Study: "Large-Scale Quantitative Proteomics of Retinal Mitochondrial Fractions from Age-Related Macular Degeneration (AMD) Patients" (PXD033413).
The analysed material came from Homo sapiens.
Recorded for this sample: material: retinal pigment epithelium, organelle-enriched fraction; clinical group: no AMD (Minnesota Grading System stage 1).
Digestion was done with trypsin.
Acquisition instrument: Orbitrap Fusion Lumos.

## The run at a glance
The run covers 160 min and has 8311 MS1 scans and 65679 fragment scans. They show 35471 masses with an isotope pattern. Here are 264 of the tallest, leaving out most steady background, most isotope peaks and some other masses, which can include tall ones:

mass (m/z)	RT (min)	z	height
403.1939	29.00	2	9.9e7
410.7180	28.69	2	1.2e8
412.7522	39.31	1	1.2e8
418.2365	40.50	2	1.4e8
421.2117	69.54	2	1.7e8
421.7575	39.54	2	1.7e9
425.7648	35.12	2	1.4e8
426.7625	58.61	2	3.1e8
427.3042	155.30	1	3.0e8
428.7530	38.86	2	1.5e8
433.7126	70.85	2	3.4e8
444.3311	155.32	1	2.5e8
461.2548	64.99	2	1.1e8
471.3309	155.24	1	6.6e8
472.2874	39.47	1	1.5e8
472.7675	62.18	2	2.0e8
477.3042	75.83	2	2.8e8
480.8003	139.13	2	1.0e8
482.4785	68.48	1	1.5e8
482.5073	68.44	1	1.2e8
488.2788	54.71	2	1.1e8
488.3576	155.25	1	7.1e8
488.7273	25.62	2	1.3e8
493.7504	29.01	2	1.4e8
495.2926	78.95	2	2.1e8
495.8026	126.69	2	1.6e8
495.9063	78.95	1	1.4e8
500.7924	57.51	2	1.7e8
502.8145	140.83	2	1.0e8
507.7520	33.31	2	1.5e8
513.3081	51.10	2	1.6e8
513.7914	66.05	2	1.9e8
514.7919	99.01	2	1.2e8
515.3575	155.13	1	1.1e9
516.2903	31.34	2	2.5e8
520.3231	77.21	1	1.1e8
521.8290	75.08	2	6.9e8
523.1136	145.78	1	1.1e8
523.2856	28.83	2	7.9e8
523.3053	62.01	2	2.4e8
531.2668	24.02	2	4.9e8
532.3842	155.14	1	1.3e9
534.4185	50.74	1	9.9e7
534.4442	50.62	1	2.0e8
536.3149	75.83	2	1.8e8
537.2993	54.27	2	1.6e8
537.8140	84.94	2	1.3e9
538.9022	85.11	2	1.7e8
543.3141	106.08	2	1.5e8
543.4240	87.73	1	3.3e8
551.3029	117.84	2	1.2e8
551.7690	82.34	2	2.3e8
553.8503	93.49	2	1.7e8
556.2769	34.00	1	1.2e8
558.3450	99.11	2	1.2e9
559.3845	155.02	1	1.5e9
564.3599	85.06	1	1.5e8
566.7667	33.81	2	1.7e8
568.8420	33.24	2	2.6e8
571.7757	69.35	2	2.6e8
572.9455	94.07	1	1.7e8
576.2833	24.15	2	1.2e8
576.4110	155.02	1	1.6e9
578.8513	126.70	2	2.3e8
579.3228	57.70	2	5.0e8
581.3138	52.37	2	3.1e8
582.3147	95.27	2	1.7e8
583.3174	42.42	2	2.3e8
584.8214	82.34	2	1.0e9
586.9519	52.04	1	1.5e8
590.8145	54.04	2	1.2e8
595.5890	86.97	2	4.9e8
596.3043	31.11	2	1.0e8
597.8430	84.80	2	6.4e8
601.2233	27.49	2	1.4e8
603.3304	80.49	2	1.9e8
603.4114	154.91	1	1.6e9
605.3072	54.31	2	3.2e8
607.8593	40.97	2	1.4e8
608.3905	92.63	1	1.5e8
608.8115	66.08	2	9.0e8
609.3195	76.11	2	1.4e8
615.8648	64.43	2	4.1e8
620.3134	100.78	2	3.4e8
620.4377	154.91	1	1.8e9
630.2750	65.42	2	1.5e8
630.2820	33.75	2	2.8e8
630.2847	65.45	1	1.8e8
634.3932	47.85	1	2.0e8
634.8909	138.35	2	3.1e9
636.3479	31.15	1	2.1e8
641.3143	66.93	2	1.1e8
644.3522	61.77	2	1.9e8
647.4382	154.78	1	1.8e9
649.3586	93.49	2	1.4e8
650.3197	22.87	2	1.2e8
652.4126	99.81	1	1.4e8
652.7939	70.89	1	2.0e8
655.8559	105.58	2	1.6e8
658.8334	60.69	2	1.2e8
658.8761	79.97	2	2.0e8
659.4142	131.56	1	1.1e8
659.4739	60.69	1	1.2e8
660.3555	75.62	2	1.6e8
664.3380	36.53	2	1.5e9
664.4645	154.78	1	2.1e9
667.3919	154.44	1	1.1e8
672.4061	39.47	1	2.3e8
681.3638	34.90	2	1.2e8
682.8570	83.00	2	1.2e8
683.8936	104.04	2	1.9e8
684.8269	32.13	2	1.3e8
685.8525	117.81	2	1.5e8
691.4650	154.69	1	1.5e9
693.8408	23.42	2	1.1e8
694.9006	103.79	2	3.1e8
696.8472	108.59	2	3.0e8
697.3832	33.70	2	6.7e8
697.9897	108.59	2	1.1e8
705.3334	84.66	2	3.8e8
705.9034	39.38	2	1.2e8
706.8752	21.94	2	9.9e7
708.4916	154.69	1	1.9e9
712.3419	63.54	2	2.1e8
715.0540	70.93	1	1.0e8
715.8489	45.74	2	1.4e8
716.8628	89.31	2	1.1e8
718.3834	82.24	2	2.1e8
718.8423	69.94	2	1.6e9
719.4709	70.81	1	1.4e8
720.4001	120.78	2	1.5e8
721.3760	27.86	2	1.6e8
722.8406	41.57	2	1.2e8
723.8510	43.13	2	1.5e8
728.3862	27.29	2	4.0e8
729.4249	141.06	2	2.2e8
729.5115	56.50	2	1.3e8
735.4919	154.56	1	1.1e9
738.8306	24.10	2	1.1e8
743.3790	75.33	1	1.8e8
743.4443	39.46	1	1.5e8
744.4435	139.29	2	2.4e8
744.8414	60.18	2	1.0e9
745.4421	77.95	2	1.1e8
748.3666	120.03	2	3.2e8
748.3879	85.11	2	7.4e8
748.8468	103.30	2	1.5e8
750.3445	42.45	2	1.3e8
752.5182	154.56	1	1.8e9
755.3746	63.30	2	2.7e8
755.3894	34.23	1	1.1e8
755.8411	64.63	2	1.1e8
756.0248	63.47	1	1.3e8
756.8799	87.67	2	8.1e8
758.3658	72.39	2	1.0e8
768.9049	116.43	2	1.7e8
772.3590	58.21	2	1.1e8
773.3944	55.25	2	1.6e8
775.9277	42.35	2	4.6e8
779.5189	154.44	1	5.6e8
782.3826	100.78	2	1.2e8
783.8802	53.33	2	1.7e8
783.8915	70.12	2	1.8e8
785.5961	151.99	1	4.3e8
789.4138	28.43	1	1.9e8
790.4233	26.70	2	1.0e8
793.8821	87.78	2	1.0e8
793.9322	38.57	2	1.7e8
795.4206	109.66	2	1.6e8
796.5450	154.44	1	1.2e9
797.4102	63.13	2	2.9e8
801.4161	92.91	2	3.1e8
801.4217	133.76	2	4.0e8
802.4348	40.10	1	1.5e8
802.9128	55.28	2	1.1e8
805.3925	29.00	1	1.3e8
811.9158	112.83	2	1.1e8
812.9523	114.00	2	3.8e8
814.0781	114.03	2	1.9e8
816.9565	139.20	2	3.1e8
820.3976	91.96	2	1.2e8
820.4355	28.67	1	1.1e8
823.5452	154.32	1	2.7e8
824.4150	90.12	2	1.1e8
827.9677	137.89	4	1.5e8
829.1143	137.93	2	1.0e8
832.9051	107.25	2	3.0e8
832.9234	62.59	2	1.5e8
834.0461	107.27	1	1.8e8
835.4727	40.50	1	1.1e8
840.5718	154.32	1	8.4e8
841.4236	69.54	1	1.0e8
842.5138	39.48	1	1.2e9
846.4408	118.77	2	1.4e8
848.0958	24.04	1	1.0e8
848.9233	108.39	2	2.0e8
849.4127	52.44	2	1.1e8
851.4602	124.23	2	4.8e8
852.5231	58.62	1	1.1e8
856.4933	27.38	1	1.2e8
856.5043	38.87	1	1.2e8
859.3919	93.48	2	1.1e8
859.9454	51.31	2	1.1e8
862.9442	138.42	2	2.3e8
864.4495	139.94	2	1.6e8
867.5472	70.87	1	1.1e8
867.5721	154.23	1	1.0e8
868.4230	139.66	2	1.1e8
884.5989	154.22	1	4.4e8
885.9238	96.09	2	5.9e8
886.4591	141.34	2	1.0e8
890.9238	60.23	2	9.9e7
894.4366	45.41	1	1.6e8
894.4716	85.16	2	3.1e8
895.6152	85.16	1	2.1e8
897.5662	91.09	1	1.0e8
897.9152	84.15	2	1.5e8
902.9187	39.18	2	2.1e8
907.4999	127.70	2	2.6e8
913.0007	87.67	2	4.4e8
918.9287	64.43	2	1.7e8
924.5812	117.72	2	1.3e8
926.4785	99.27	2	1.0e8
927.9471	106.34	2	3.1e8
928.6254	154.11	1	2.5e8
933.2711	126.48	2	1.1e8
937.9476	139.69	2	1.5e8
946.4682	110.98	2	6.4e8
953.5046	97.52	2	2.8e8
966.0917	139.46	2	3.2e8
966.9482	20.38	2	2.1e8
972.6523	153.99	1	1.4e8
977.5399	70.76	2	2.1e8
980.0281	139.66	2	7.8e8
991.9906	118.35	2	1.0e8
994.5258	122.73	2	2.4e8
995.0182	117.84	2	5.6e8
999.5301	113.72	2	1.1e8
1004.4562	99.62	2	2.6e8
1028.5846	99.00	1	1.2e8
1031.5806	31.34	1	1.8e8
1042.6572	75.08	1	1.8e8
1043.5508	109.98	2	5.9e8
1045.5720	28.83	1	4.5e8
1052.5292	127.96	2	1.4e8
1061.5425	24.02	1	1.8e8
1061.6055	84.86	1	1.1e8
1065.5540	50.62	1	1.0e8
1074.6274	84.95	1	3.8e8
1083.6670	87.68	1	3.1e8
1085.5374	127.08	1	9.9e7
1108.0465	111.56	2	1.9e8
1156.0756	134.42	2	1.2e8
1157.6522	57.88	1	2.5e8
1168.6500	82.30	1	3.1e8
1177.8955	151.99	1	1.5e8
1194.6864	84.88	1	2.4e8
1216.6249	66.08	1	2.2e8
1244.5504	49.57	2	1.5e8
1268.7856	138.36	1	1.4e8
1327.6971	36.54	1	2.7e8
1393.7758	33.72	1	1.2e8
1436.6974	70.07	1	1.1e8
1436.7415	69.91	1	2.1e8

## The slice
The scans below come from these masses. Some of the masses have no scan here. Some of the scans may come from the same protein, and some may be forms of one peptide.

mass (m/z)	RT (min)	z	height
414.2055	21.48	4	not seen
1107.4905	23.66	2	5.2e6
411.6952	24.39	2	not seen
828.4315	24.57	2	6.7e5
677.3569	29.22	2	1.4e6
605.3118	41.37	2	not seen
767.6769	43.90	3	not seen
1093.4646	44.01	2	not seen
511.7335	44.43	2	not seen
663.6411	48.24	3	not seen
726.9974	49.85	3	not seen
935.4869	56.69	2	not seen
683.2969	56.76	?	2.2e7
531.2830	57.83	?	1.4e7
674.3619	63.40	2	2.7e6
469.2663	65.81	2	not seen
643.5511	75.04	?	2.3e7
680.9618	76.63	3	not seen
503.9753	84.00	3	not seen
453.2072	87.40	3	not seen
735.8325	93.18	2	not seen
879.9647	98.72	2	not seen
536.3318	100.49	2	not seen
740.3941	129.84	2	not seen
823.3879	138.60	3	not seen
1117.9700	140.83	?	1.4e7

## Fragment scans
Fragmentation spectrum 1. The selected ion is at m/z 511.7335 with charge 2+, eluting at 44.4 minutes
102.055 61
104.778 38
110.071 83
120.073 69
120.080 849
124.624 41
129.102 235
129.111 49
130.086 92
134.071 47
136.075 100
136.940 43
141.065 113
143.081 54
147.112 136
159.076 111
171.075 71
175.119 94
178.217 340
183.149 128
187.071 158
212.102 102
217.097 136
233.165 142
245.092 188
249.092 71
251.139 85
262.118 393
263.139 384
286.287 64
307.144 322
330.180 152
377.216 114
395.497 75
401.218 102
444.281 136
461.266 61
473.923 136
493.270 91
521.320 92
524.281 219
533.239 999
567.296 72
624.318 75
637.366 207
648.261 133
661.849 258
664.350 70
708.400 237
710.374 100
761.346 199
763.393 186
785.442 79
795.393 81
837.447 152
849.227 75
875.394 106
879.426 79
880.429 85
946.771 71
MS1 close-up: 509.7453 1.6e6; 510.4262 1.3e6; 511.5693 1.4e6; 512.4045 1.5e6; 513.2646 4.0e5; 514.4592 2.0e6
Peptide matches:
1. FNLDPEC(cam)K (prob. 0.99)
Protein: ATP-binding cassette sub-family C member 9 (ABCC9, O60706)
Ion assignments: y4 = 533.239 | imm. F = 120.080 | b2 = 262.118 | y2 = 307.144 | y1-H2O = 129.102 | y6 = 761.346 | b2-NH3 = 245.092 | y1 = 147.112 | y5 = 648.261 | y7 = 875.394 | y1-NH3 = 130.086 | imm. E = 102.055

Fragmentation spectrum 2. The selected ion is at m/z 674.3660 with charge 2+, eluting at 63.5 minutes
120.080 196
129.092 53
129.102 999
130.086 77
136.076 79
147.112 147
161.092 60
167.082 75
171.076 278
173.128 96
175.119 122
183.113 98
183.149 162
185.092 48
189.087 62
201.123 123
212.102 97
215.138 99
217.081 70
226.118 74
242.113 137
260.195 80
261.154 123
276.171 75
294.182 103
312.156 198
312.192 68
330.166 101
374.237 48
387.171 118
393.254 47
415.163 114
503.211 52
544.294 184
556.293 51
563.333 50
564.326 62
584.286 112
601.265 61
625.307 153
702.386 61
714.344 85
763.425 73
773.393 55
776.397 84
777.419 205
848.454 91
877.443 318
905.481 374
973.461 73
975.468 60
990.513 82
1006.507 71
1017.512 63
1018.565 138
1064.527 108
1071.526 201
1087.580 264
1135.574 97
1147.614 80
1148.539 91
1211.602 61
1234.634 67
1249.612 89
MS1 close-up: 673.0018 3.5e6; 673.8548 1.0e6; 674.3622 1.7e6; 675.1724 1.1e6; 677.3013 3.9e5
Peptide matches:
1. ISELGAGNGGVVFK (prob. 0.99)
Protein: Dual specificity mitogen-activated protein kinase kinase 1 (MAP2K1, Q02750)
Ion assignments: y1-H2O = 129.102 | y10 = 905.481 | y8 = 777.419 | b3-H2O = 312.156 | imm. F = 120.080 | y1 = 147.112 | y11 = 1018.565 | b2 = 201.123 | y2 = 294.182 | b3 = 330.166 | b2-H2O = 183.113 | a2 = 173.128 | y9 = 848.454 | y12 = 1147.614 | y1-NH3 = 130.086 | y2-H2O = 276.171 | y13 = 1234.634 | y3 = 393.254

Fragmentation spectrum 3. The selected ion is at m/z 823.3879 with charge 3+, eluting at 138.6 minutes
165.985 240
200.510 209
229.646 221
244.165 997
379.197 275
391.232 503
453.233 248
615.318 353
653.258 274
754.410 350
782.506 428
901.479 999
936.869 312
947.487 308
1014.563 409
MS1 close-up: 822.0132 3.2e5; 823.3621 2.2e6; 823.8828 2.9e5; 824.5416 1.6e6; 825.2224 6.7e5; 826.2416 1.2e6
Peptide matches:
1. EGPLVHVAC(cam)C(cam)C(cam)GNIFSYLFPK (prob. 0.90)
Protein: H(+)/Cl(-) exchange transporter 3 (CLCN3, P51790)
Ion assignments: y7 = 901.479 | y2 = 244.165 | y3 = 391.232 | y8 = 1014.563 | b6-H2O = 615.318 | y6 = 754.410 | b4-H2O = 379.197

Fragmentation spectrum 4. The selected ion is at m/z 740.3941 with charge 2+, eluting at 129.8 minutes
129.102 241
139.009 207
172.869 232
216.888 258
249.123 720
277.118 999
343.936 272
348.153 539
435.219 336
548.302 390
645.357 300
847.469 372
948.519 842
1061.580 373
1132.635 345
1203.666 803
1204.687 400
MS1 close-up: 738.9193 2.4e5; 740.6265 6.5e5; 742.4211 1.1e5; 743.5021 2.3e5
Peptide matches:
1. FEAALTWILSSNK (prob. 0.99)
Protein: LEM domain-containing protein 2 (LEMD2, Q8NC56)
Ion assignments: b2 = 277.118 | y8 = 948.519 | y11 = 1203.666 | a2 = 249.123 | b3 = 348.153 | y5 = 548.302 | y9 = 1061.580 | y7 = 847.469 | y10 = 1132.635 | y4 = 435.219 | y1-H2O = 129.102

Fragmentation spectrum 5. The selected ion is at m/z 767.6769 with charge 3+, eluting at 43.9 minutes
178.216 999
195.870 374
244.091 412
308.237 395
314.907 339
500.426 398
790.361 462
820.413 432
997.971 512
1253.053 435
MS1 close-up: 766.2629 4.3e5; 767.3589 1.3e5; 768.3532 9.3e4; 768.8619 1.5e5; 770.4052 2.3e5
Peptide matches:
1. ENFMTVDQDGSGTVEHHELR (prob. 0.60)
Protein: Grancalcin (GCA, P28676), if the peptide is right
Ion assignments: y14^2 = 790.361 | y6 = 820.413 | b2 = 244.091

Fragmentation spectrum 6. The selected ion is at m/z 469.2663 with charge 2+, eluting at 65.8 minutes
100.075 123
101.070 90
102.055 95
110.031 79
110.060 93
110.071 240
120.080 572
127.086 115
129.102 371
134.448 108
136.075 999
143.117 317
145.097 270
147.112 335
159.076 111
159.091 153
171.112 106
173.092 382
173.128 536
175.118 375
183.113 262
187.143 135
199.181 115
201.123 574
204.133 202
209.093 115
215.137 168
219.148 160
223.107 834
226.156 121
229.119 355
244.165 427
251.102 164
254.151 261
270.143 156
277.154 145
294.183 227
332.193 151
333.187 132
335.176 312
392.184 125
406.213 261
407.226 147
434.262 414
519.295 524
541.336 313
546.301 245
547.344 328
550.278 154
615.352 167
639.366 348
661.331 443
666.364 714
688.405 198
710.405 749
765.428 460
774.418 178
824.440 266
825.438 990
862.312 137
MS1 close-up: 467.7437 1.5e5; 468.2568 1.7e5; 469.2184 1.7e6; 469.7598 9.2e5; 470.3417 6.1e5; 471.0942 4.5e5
Peptide matches: no peptide assigned
A peptide near this m/z would explain some peaks: ATVFLAMGK/2 at m/z 469.26, with y1 = 147.112 | b2 = 173.092 | y2 = 204.133 | y3 = 335.176 | y4 = 406.213 | y5 = 519.295 | y6 = 666.364 | y7 = 765.428

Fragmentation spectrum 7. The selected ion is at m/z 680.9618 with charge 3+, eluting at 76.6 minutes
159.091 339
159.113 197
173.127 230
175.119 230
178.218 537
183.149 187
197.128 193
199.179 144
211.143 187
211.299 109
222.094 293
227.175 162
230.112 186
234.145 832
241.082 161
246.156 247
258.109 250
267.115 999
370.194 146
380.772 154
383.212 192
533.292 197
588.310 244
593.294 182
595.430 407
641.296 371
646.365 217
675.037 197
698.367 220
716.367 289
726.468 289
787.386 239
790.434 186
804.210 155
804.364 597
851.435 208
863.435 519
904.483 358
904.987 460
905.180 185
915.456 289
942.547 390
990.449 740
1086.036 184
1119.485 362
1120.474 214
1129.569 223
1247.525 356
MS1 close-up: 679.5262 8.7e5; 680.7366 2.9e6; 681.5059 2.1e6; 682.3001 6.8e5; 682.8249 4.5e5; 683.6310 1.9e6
Peptide matches:
1. MYQEEIQEWYEEHAR (prob. 0.99)
Protein: Two pore channel protein 1 (TPCN1, Q9ULQ1)
Ion assignments: a2 = 267.115 | y7 = 990.449 | y6 = 804.364 | y5 = 641.296 | y8 = 1119.485 | y9 = 1247.525 | imm. W = 159.091 | y2 = 246.156 | y1 = 175.119 | y3 = 383.212
Likely also present: RLLLVMTDQTSHLALDSK/3 at m/z 681.04, with y2 = 234.145 | y5 = 533.292 | b5 = 595.430 | b6 = 726.468 | b8 = 942.547

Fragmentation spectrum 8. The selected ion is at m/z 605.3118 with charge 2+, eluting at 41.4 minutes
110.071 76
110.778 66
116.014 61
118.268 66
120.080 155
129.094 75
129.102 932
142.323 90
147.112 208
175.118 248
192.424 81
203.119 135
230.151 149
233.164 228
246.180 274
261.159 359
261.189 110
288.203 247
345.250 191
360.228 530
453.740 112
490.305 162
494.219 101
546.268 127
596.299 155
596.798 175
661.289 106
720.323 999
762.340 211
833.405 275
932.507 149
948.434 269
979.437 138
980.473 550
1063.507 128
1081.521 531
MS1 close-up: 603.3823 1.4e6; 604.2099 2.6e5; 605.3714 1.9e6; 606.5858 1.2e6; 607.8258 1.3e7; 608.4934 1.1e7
Peptide matches:
1. KTFLPEMSEK (prob. 0.99)
Protein: NADH dehydrogenase [ubiquinone] 1 alpha subcomplex subunit 10, mitochondrial (NDUFA10, O95299)
Ion assignments: y6 = 720.323 | y1-H2O = 129.102 | y8 = 980.473 | y9 = 1081.521 | internal-FL = 261.159 | y7 = 833.405 | internal-FL-CO = 233.164 | y1 = 147.112 | precursor-NH3^2 = 596.798 | b4 = 490.305 | imm. F = 120.080 | precursor-H2O^2 = 596.299 | b2 = 230.151 | b9 = 1063.507 | y4 = 494.219

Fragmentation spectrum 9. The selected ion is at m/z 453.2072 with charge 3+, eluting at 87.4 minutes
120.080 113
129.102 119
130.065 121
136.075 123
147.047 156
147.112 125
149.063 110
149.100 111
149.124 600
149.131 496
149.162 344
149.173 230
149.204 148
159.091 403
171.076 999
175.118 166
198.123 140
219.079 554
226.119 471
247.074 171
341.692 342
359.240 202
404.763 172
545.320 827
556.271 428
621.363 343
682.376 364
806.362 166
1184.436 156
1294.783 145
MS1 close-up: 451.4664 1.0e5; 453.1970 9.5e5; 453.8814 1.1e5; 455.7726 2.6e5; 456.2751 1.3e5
Peptide matches:
1. DMAGDWHWALR (prob. 0.99)
Protein: Protein spinster homolog 1 (SPNS1, Q9H2V7)
Ion assignments: y4 = 545.320 | a2 = 219.079 | y9^2 = 556.271 | imm. W = 159.091 | y5 = 682.376 | y5^2 = 341.692 | y3 = 359.240 | b2 = 247.074 | y1 = 175.118

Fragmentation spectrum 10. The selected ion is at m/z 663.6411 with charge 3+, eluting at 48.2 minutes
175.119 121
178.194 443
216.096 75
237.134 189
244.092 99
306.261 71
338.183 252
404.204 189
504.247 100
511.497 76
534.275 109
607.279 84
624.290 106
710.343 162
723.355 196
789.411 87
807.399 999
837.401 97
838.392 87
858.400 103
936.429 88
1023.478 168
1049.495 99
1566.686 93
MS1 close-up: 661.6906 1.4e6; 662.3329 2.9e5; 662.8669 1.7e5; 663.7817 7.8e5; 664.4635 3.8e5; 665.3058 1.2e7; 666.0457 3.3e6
Peptide matches:
1. VHWSNVNESEPSFEATR (prob. 0.99)
Protein: ATP-binding cassette sub-family C member 9 (ABCC9, O60706)
Ion assignments: y7 = 807.399 | b6 = 723.355 | y7^2 = 404.204 | b2 = 237.134 | y9 = 1023.478 | y6 = 710.343 | y1 = 175.119 | b5 = 624.290 | internal-NE = 244.092 | b7 = 837.401 | y14 = 1566.686 | y8 = 936.429 | internal-NE-CO = 216.096

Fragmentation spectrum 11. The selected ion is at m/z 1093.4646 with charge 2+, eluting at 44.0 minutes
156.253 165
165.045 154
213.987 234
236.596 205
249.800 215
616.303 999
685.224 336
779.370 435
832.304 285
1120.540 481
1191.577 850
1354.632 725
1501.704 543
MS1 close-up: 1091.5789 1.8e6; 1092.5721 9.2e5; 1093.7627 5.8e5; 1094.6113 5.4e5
Peptide matches:
1. EEEC(cam)HFYAGGQVYPGEASR (prob. 0.90)
Protein: Peroxiredoxin-4 (PRDX4, Q13162)
Ion assignments: y6 = 616.303 | y12 = 1191.577 | y13 = 1354.632 | y14 = 1501.704 | y11 = 1120.540 | y7 = 779.370 | b5 = 685.224 | b6 = 832.304

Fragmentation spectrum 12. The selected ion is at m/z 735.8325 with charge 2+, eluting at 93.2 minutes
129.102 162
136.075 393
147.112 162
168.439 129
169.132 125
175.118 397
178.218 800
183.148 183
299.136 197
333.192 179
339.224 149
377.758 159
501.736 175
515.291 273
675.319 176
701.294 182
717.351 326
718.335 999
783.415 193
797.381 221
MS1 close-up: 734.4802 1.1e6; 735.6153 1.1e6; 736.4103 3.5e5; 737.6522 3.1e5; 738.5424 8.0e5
Peptide matches: unknown

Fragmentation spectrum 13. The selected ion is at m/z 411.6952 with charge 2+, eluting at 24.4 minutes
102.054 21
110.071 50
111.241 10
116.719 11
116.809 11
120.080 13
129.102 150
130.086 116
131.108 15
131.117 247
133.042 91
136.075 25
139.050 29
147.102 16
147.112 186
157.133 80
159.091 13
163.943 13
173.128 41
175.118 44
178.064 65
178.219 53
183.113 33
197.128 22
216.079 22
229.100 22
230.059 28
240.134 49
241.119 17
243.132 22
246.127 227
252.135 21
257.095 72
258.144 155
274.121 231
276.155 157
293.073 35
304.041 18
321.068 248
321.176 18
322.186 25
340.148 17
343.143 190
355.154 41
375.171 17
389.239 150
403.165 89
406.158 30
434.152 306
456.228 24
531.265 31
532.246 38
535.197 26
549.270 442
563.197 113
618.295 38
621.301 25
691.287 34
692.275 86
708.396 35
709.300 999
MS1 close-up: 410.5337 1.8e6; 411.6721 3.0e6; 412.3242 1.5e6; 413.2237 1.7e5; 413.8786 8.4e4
Peptide matches:
1. IC(cam)TPM(ox)GK (prob. 0.95)
Protein: Prokineticin-2 (PROK2, Q9HC23)
Ion assignments: y6 = 709.300 | y5 = 549.270 | b2 = 274.121 | a2 = 246.127 | y1 = 147.112 | y1-H2O = 129.102 | y1-NH3 = 130.086 | imm. C(cam) = 133.042 | internal-TPM(ox)G = 403.165 | y6-NH3 = 692.275 | y6^2 = 355.154 | y5-NH3 = 532.246 | y6-H2O = 691.287 | b3 = 375.171

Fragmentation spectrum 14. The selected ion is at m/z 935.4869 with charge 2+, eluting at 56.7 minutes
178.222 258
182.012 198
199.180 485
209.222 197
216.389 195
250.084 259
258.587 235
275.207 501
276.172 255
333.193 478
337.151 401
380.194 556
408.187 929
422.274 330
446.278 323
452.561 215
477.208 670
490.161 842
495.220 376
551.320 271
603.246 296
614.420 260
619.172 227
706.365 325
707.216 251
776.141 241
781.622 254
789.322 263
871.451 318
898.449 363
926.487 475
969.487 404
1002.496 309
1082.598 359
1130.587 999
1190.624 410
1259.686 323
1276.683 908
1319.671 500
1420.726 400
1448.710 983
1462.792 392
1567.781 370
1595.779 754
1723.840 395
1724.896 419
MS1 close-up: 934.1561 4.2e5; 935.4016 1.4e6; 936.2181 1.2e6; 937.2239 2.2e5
Peptide matches:
1. (pyro)-QAGPASVPLRTEEEFKK (prob. 0.99)
Protein: Protein disulfide-isomerase A3 (PDIA3, P30101)
Ion assignments: b14 = 1448.710 | b5 = 408.187 | y10 = 1276.683 | b15 = 1595.779 | b6-H2O = 477.208 | a5 = 380.194 | y2 = 275.207 | b13 = 1319.671 | precursor-H2O^2 = 926.487 | b12 = 1190.624 | b4 = 337.151 | b16 = 1723.840 | y12 = 1462.792 | b6 = 495.220 | a15 = 1567.781 | y3 = 422.274 | y10-NH3 = 1259.686 | y16-NH3^2 = 871.451 | y4 = 551.320 | internal-FK = 276.172

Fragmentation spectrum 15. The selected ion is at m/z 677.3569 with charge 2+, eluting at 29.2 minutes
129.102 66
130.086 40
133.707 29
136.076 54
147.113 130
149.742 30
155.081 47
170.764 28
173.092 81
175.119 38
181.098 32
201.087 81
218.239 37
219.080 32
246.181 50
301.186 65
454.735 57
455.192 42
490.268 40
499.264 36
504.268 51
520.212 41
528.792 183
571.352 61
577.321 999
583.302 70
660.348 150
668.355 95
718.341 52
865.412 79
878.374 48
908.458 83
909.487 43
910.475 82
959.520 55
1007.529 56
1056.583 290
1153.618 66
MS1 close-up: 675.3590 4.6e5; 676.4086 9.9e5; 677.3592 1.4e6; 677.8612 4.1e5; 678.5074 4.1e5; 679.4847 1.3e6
Peptide matches:
1. EAPPMEKPEVVK (prob. 0.99)
Protein: Small ribosomal subunit protein uS19 (RPS15, P62841)
Ion assignments: y10^2 = 577.321 | y9 = 1056.583 | y9^2 = 528.792 | y1 = 147.113 | precursor-H2O^2 = 668.355 | a2 = 173.092 | b2 = 201.087 | y1-H2O = 129.102 | y10 = 1153.618 | y5 = 571.352 | y8 = 959.520 | y2 = 246.181 | internal-PPME = 455.192 | y1-NH3 = 130.086

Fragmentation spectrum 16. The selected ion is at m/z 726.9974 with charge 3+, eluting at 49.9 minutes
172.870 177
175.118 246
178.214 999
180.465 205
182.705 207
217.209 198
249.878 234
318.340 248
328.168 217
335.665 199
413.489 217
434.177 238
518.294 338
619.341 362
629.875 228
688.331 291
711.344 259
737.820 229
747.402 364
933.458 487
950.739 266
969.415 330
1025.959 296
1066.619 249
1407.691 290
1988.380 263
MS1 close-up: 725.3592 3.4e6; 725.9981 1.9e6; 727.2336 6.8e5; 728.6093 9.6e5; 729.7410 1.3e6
Peptide matches:
1. QDQELEKDMEADQTTLER (prob. 0.90)
Protein: ATP-binding cassette sub-family C member 9 (ABCC9, O60706)
Ion assignments: y8 = 933.458 | y6 = 747.402 | y5 = 619.341 | y4 = 518.294 | b8-NH3 = 969.415 | y17^2 = 1025.959 | y1 = 175.118

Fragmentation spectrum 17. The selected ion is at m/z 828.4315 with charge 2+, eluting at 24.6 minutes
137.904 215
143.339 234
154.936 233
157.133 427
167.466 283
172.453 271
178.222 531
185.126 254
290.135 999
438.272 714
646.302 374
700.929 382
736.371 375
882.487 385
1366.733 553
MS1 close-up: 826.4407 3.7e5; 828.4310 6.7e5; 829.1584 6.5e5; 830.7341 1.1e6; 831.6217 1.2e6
Peptide matches:
1. AIPVSREEKPTSAPSS (prob. 0.60)
Protein: Alpha-crystallin A chain (CRYAA, P02489), if the peptide is right
Ion assignments: y3 = 290.135 | b13 = 1366.733 | a2 = 157.133 | y14^2 = 736.371 | y7 = 646.302 | b2 = 185.126

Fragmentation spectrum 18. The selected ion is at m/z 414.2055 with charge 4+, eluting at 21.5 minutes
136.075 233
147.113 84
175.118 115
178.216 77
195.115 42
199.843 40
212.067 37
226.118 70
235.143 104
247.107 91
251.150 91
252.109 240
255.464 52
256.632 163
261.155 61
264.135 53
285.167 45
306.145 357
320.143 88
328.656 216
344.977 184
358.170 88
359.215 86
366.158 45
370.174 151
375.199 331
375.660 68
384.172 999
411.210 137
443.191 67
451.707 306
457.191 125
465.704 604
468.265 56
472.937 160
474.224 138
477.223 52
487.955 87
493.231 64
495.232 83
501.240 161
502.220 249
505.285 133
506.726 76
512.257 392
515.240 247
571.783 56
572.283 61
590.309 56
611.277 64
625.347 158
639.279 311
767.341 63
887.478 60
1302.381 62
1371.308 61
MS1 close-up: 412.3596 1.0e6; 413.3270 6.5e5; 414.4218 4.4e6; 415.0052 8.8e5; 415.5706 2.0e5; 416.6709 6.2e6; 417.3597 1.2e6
Peptide matches:
1. RQGC(cam)HQYVIHNNK (prob. 0.99)
Protein: Insulin receptor (INSR, P06213)
Ion assignments: b6^2 = 384.172 | b7^2 = 465.704 | y4 = 512.257 | y3 = 375.199 | b5 = 639.279 | b4 = 502.220 | b8^2 = 515.240 | internal-HN = 252.109 | imm. Y = 136.075 | y4^2 = 256.632 | y5 = 625.347 | a4 = 474.224 | b7-NH3^2 = 457.191 | internal-IH = 251.150 | y3-NH3 = 358.170 | b5^2 = 320.143 | y1 = 147.113 | y4-NH3 = 495.232 | b8-NH3^2 = 506.726 | b6-NH3^2 = 375.660 | b6 = 767.341 | b9^2 iso1 = 572.283 | y2 = 261.155 | y7 = 887.478 | b9^2 = 571.783 | b2 = 285.167

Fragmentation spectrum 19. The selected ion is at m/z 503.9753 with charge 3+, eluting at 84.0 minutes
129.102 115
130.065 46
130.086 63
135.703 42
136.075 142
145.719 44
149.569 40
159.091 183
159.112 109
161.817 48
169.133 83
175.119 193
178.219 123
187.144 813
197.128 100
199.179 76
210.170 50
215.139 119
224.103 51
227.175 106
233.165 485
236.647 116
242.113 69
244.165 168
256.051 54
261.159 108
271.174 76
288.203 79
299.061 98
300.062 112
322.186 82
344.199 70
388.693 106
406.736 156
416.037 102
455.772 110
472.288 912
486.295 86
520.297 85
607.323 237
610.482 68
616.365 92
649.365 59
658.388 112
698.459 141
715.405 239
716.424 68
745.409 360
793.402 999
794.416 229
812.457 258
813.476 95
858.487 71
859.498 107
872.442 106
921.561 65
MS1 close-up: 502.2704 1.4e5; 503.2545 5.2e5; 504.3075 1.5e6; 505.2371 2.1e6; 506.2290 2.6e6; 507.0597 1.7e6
Peptide matches:
1. LLKPVFPGSVPSIR (prob. 0.99)
Protein: UDP-glucose:glycoprotein glucosyltransferase 2 (UGGT2, Q9NYU1)
Ion assignments: y4 = 472.288 | y8 = 812.457 | y7 = 715.405 | y1 = 175.119 | y8^2 = 406.736 | b6 = 698.459 | y4^2 = 236.647 | y6 = 658.388 | b2 = 227.175 | b3-H2O^2 = 169.133 | y2 = 288.203 | y2-NH3 = 271.174 | a2 = 199.179 | internal-PVF = 344.199 | internal-PGS = 242.113 | b9-H2O = 921.561 | internal-PGS-H2O = 224.103

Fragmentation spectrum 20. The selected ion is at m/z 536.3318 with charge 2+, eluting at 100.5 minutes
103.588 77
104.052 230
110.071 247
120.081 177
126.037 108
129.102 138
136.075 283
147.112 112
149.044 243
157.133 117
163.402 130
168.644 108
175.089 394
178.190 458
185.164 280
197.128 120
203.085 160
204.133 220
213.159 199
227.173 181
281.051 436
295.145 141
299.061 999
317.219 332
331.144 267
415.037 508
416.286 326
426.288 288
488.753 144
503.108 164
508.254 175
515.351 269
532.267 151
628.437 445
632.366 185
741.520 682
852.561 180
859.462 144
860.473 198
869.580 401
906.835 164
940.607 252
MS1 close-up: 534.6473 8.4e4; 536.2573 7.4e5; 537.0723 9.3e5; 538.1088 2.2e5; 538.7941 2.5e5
Peptide matches:
1. MAQLLVVLGK (prob. 0.99)
Protein: UDP-glucose:glycoprotein glucosyltransferase 2 (UGGT2, Q9NYU1)
Ion assignments: y7 = 741.520 | y6 = 628.437 | y8 = 869.580 | a2 = 175.089 | y3 = 317.219 | y4 = 416.286 | y5 = 515.351 | b3 = 331.144 | y9 = 940.607 | imm. M = 104.052 | y2 = 204.133 | y8-NH3 = 852.561 | b2 = 203.085 | y1-H2O = 129.102 | y1 = 147.112

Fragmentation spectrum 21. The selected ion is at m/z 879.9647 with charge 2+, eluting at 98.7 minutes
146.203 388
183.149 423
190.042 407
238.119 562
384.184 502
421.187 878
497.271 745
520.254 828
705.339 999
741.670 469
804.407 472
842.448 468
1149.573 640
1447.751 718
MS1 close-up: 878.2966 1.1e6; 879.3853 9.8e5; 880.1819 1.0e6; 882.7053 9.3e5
Peptide matches:
1. IPTGQLTMIVGQVGC(cam)GK (prob. 0.99)
Protein: ATP-binding cassette sub-family C member 9 (ABCC9, O60706)
Ion assignments: y7 = 705.339 | y4 = 421.187 | y5 = 520.254 | b5 = 497.271 | y14 = 1447.751 | y11 = 1149.573 | y8 = 804.407 | b8 = 842.448 | a2 = 183.149

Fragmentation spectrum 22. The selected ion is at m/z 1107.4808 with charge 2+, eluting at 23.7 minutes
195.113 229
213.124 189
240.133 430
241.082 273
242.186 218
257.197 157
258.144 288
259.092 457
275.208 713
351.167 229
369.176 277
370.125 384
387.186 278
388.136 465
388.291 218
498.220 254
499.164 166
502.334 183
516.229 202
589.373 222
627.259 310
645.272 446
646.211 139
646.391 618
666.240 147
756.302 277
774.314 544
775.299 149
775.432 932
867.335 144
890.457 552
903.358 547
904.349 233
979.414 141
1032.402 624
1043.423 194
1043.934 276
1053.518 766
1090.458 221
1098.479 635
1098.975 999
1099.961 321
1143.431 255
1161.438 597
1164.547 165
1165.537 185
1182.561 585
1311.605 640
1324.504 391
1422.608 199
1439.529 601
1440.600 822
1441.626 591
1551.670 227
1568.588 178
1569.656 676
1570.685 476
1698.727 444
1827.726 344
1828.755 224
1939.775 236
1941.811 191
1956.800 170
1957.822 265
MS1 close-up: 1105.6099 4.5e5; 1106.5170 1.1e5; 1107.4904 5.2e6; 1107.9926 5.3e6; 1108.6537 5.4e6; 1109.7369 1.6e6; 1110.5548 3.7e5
Peptide matches:
1. KEEEEEEEEYDEGSNLKK (prob. 0.99)
Protein: Malectin (MLEC, Q14165)
Ion assignments: precursor-NH3^2 = 1098.975 | y7 = 775.432 | y9 = 1053.518 | y2 = 275.208 | y11 = 1311.605 | precursor-H2O^2 = 1098.479 | b8 = 1032.402 | y6 = 646.391 | b11 = 1439.529 | b9 = 1161.438 | y10 = 1182.561 | y8 = 890.457 | b7 = 903.358 | b6 = 774.314 | internal-EEE = 388.136 | internal-EE = 259.092 | b5 = 645.272 | y14 = 1698.727 | b2-H2O = 240.133 | b10 = 1324.504 | internal-EEE-H2O = 370.125 | b5-H2O = 627.259 | b2 = 258.144 | b3 = 387.186 | b3-H2O = 369.176 | b6-H2O = 756.302 | y17^2 iso1 = 1043.934 | internal-EE-H2O = 241.082 | b9-H2O = 1143.431 | b4-H2O = 498.220 | y13-H2O = 1551.670 | y5 = 589.373 | y3 = 388.291 | internal-LK = 242.186 | b4 = 516.229 | y17^2 = 1043.423 | y10-NH3 = 1165.537 | y4 = 502.334 | b12 = 1568.588 | y16 = 1956.800 | y10-H2O = 1164.547 | y2-H2O = 257.197

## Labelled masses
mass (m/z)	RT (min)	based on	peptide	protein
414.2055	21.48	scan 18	RQGC(cam)HQYVIHNNK	INSR
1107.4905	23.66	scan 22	KEEEEEEEEYDEGSNLKK	MLEC
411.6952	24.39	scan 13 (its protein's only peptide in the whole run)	IC(cam)TPM(ox)GK	PROK2 (rests on one peptide)
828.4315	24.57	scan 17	AIPVSREEKPTSAPSS (uncertain)	CRYAA, if the peptide is right
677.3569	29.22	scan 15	EAPPMEKPEVVK	RPS15
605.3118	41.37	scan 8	KTFLPEMSEK	NDUFA10
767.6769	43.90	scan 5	ENFMTVDQDGSGTVEHHELR (uncertain)	GCA, if the peptide is right
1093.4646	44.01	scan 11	EEEC(cam)HFYAGGQVYPGEASR	PRDX4
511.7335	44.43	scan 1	FNLDPEC(cam)K	ABCC9
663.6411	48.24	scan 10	VHWSNVNESEPSFEATR	ABCC9
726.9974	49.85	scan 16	QDQELEKDMEADQTTLER	ABCC9
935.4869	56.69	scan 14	(pyro)-QAGPASVPLRTEEEFKK	PDIA3
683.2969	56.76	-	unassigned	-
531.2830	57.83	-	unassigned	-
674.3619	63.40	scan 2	ISELGAGNGGVVFK	MAP2K1
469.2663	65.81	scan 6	unassigned	-
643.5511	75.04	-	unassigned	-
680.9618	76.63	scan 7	MYQEEIQEWYEEHAR	TPCN1
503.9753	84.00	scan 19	LLKPVFPGSVPSIR	UGGT2
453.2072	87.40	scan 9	DMAGDWHWALR	SPNS1
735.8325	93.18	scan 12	unassigned	-
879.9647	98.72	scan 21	IPTGQLTMIVGQVGC(cam)GK	ABCC9
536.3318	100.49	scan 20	MAQLLVVLGK	UGGT2
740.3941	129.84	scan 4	FEAALTWILSSNK	LEMD2
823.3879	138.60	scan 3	EGPLVHVAC(cam)C(cam)C(cam)GNIFSYLFPK	CLCN3
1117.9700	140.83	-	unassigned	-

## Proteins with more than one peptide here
- Scans 1, 10, 16 and 21: 4 peptides of ATP-binding cassette sub-family C member 9 (ABCC9, O60706). These scans cover residues 695-711, 729-745, 917-934 and 1405-1412 of its 1549 residues.
- Scans 19 and 20: 2 peptides of UDP-glucose:glycoprotein glucosyltransferase 2 (UGGT2, Q9NYU1). These scans cover residues 466-479 and 981-990 of its 1516 residues.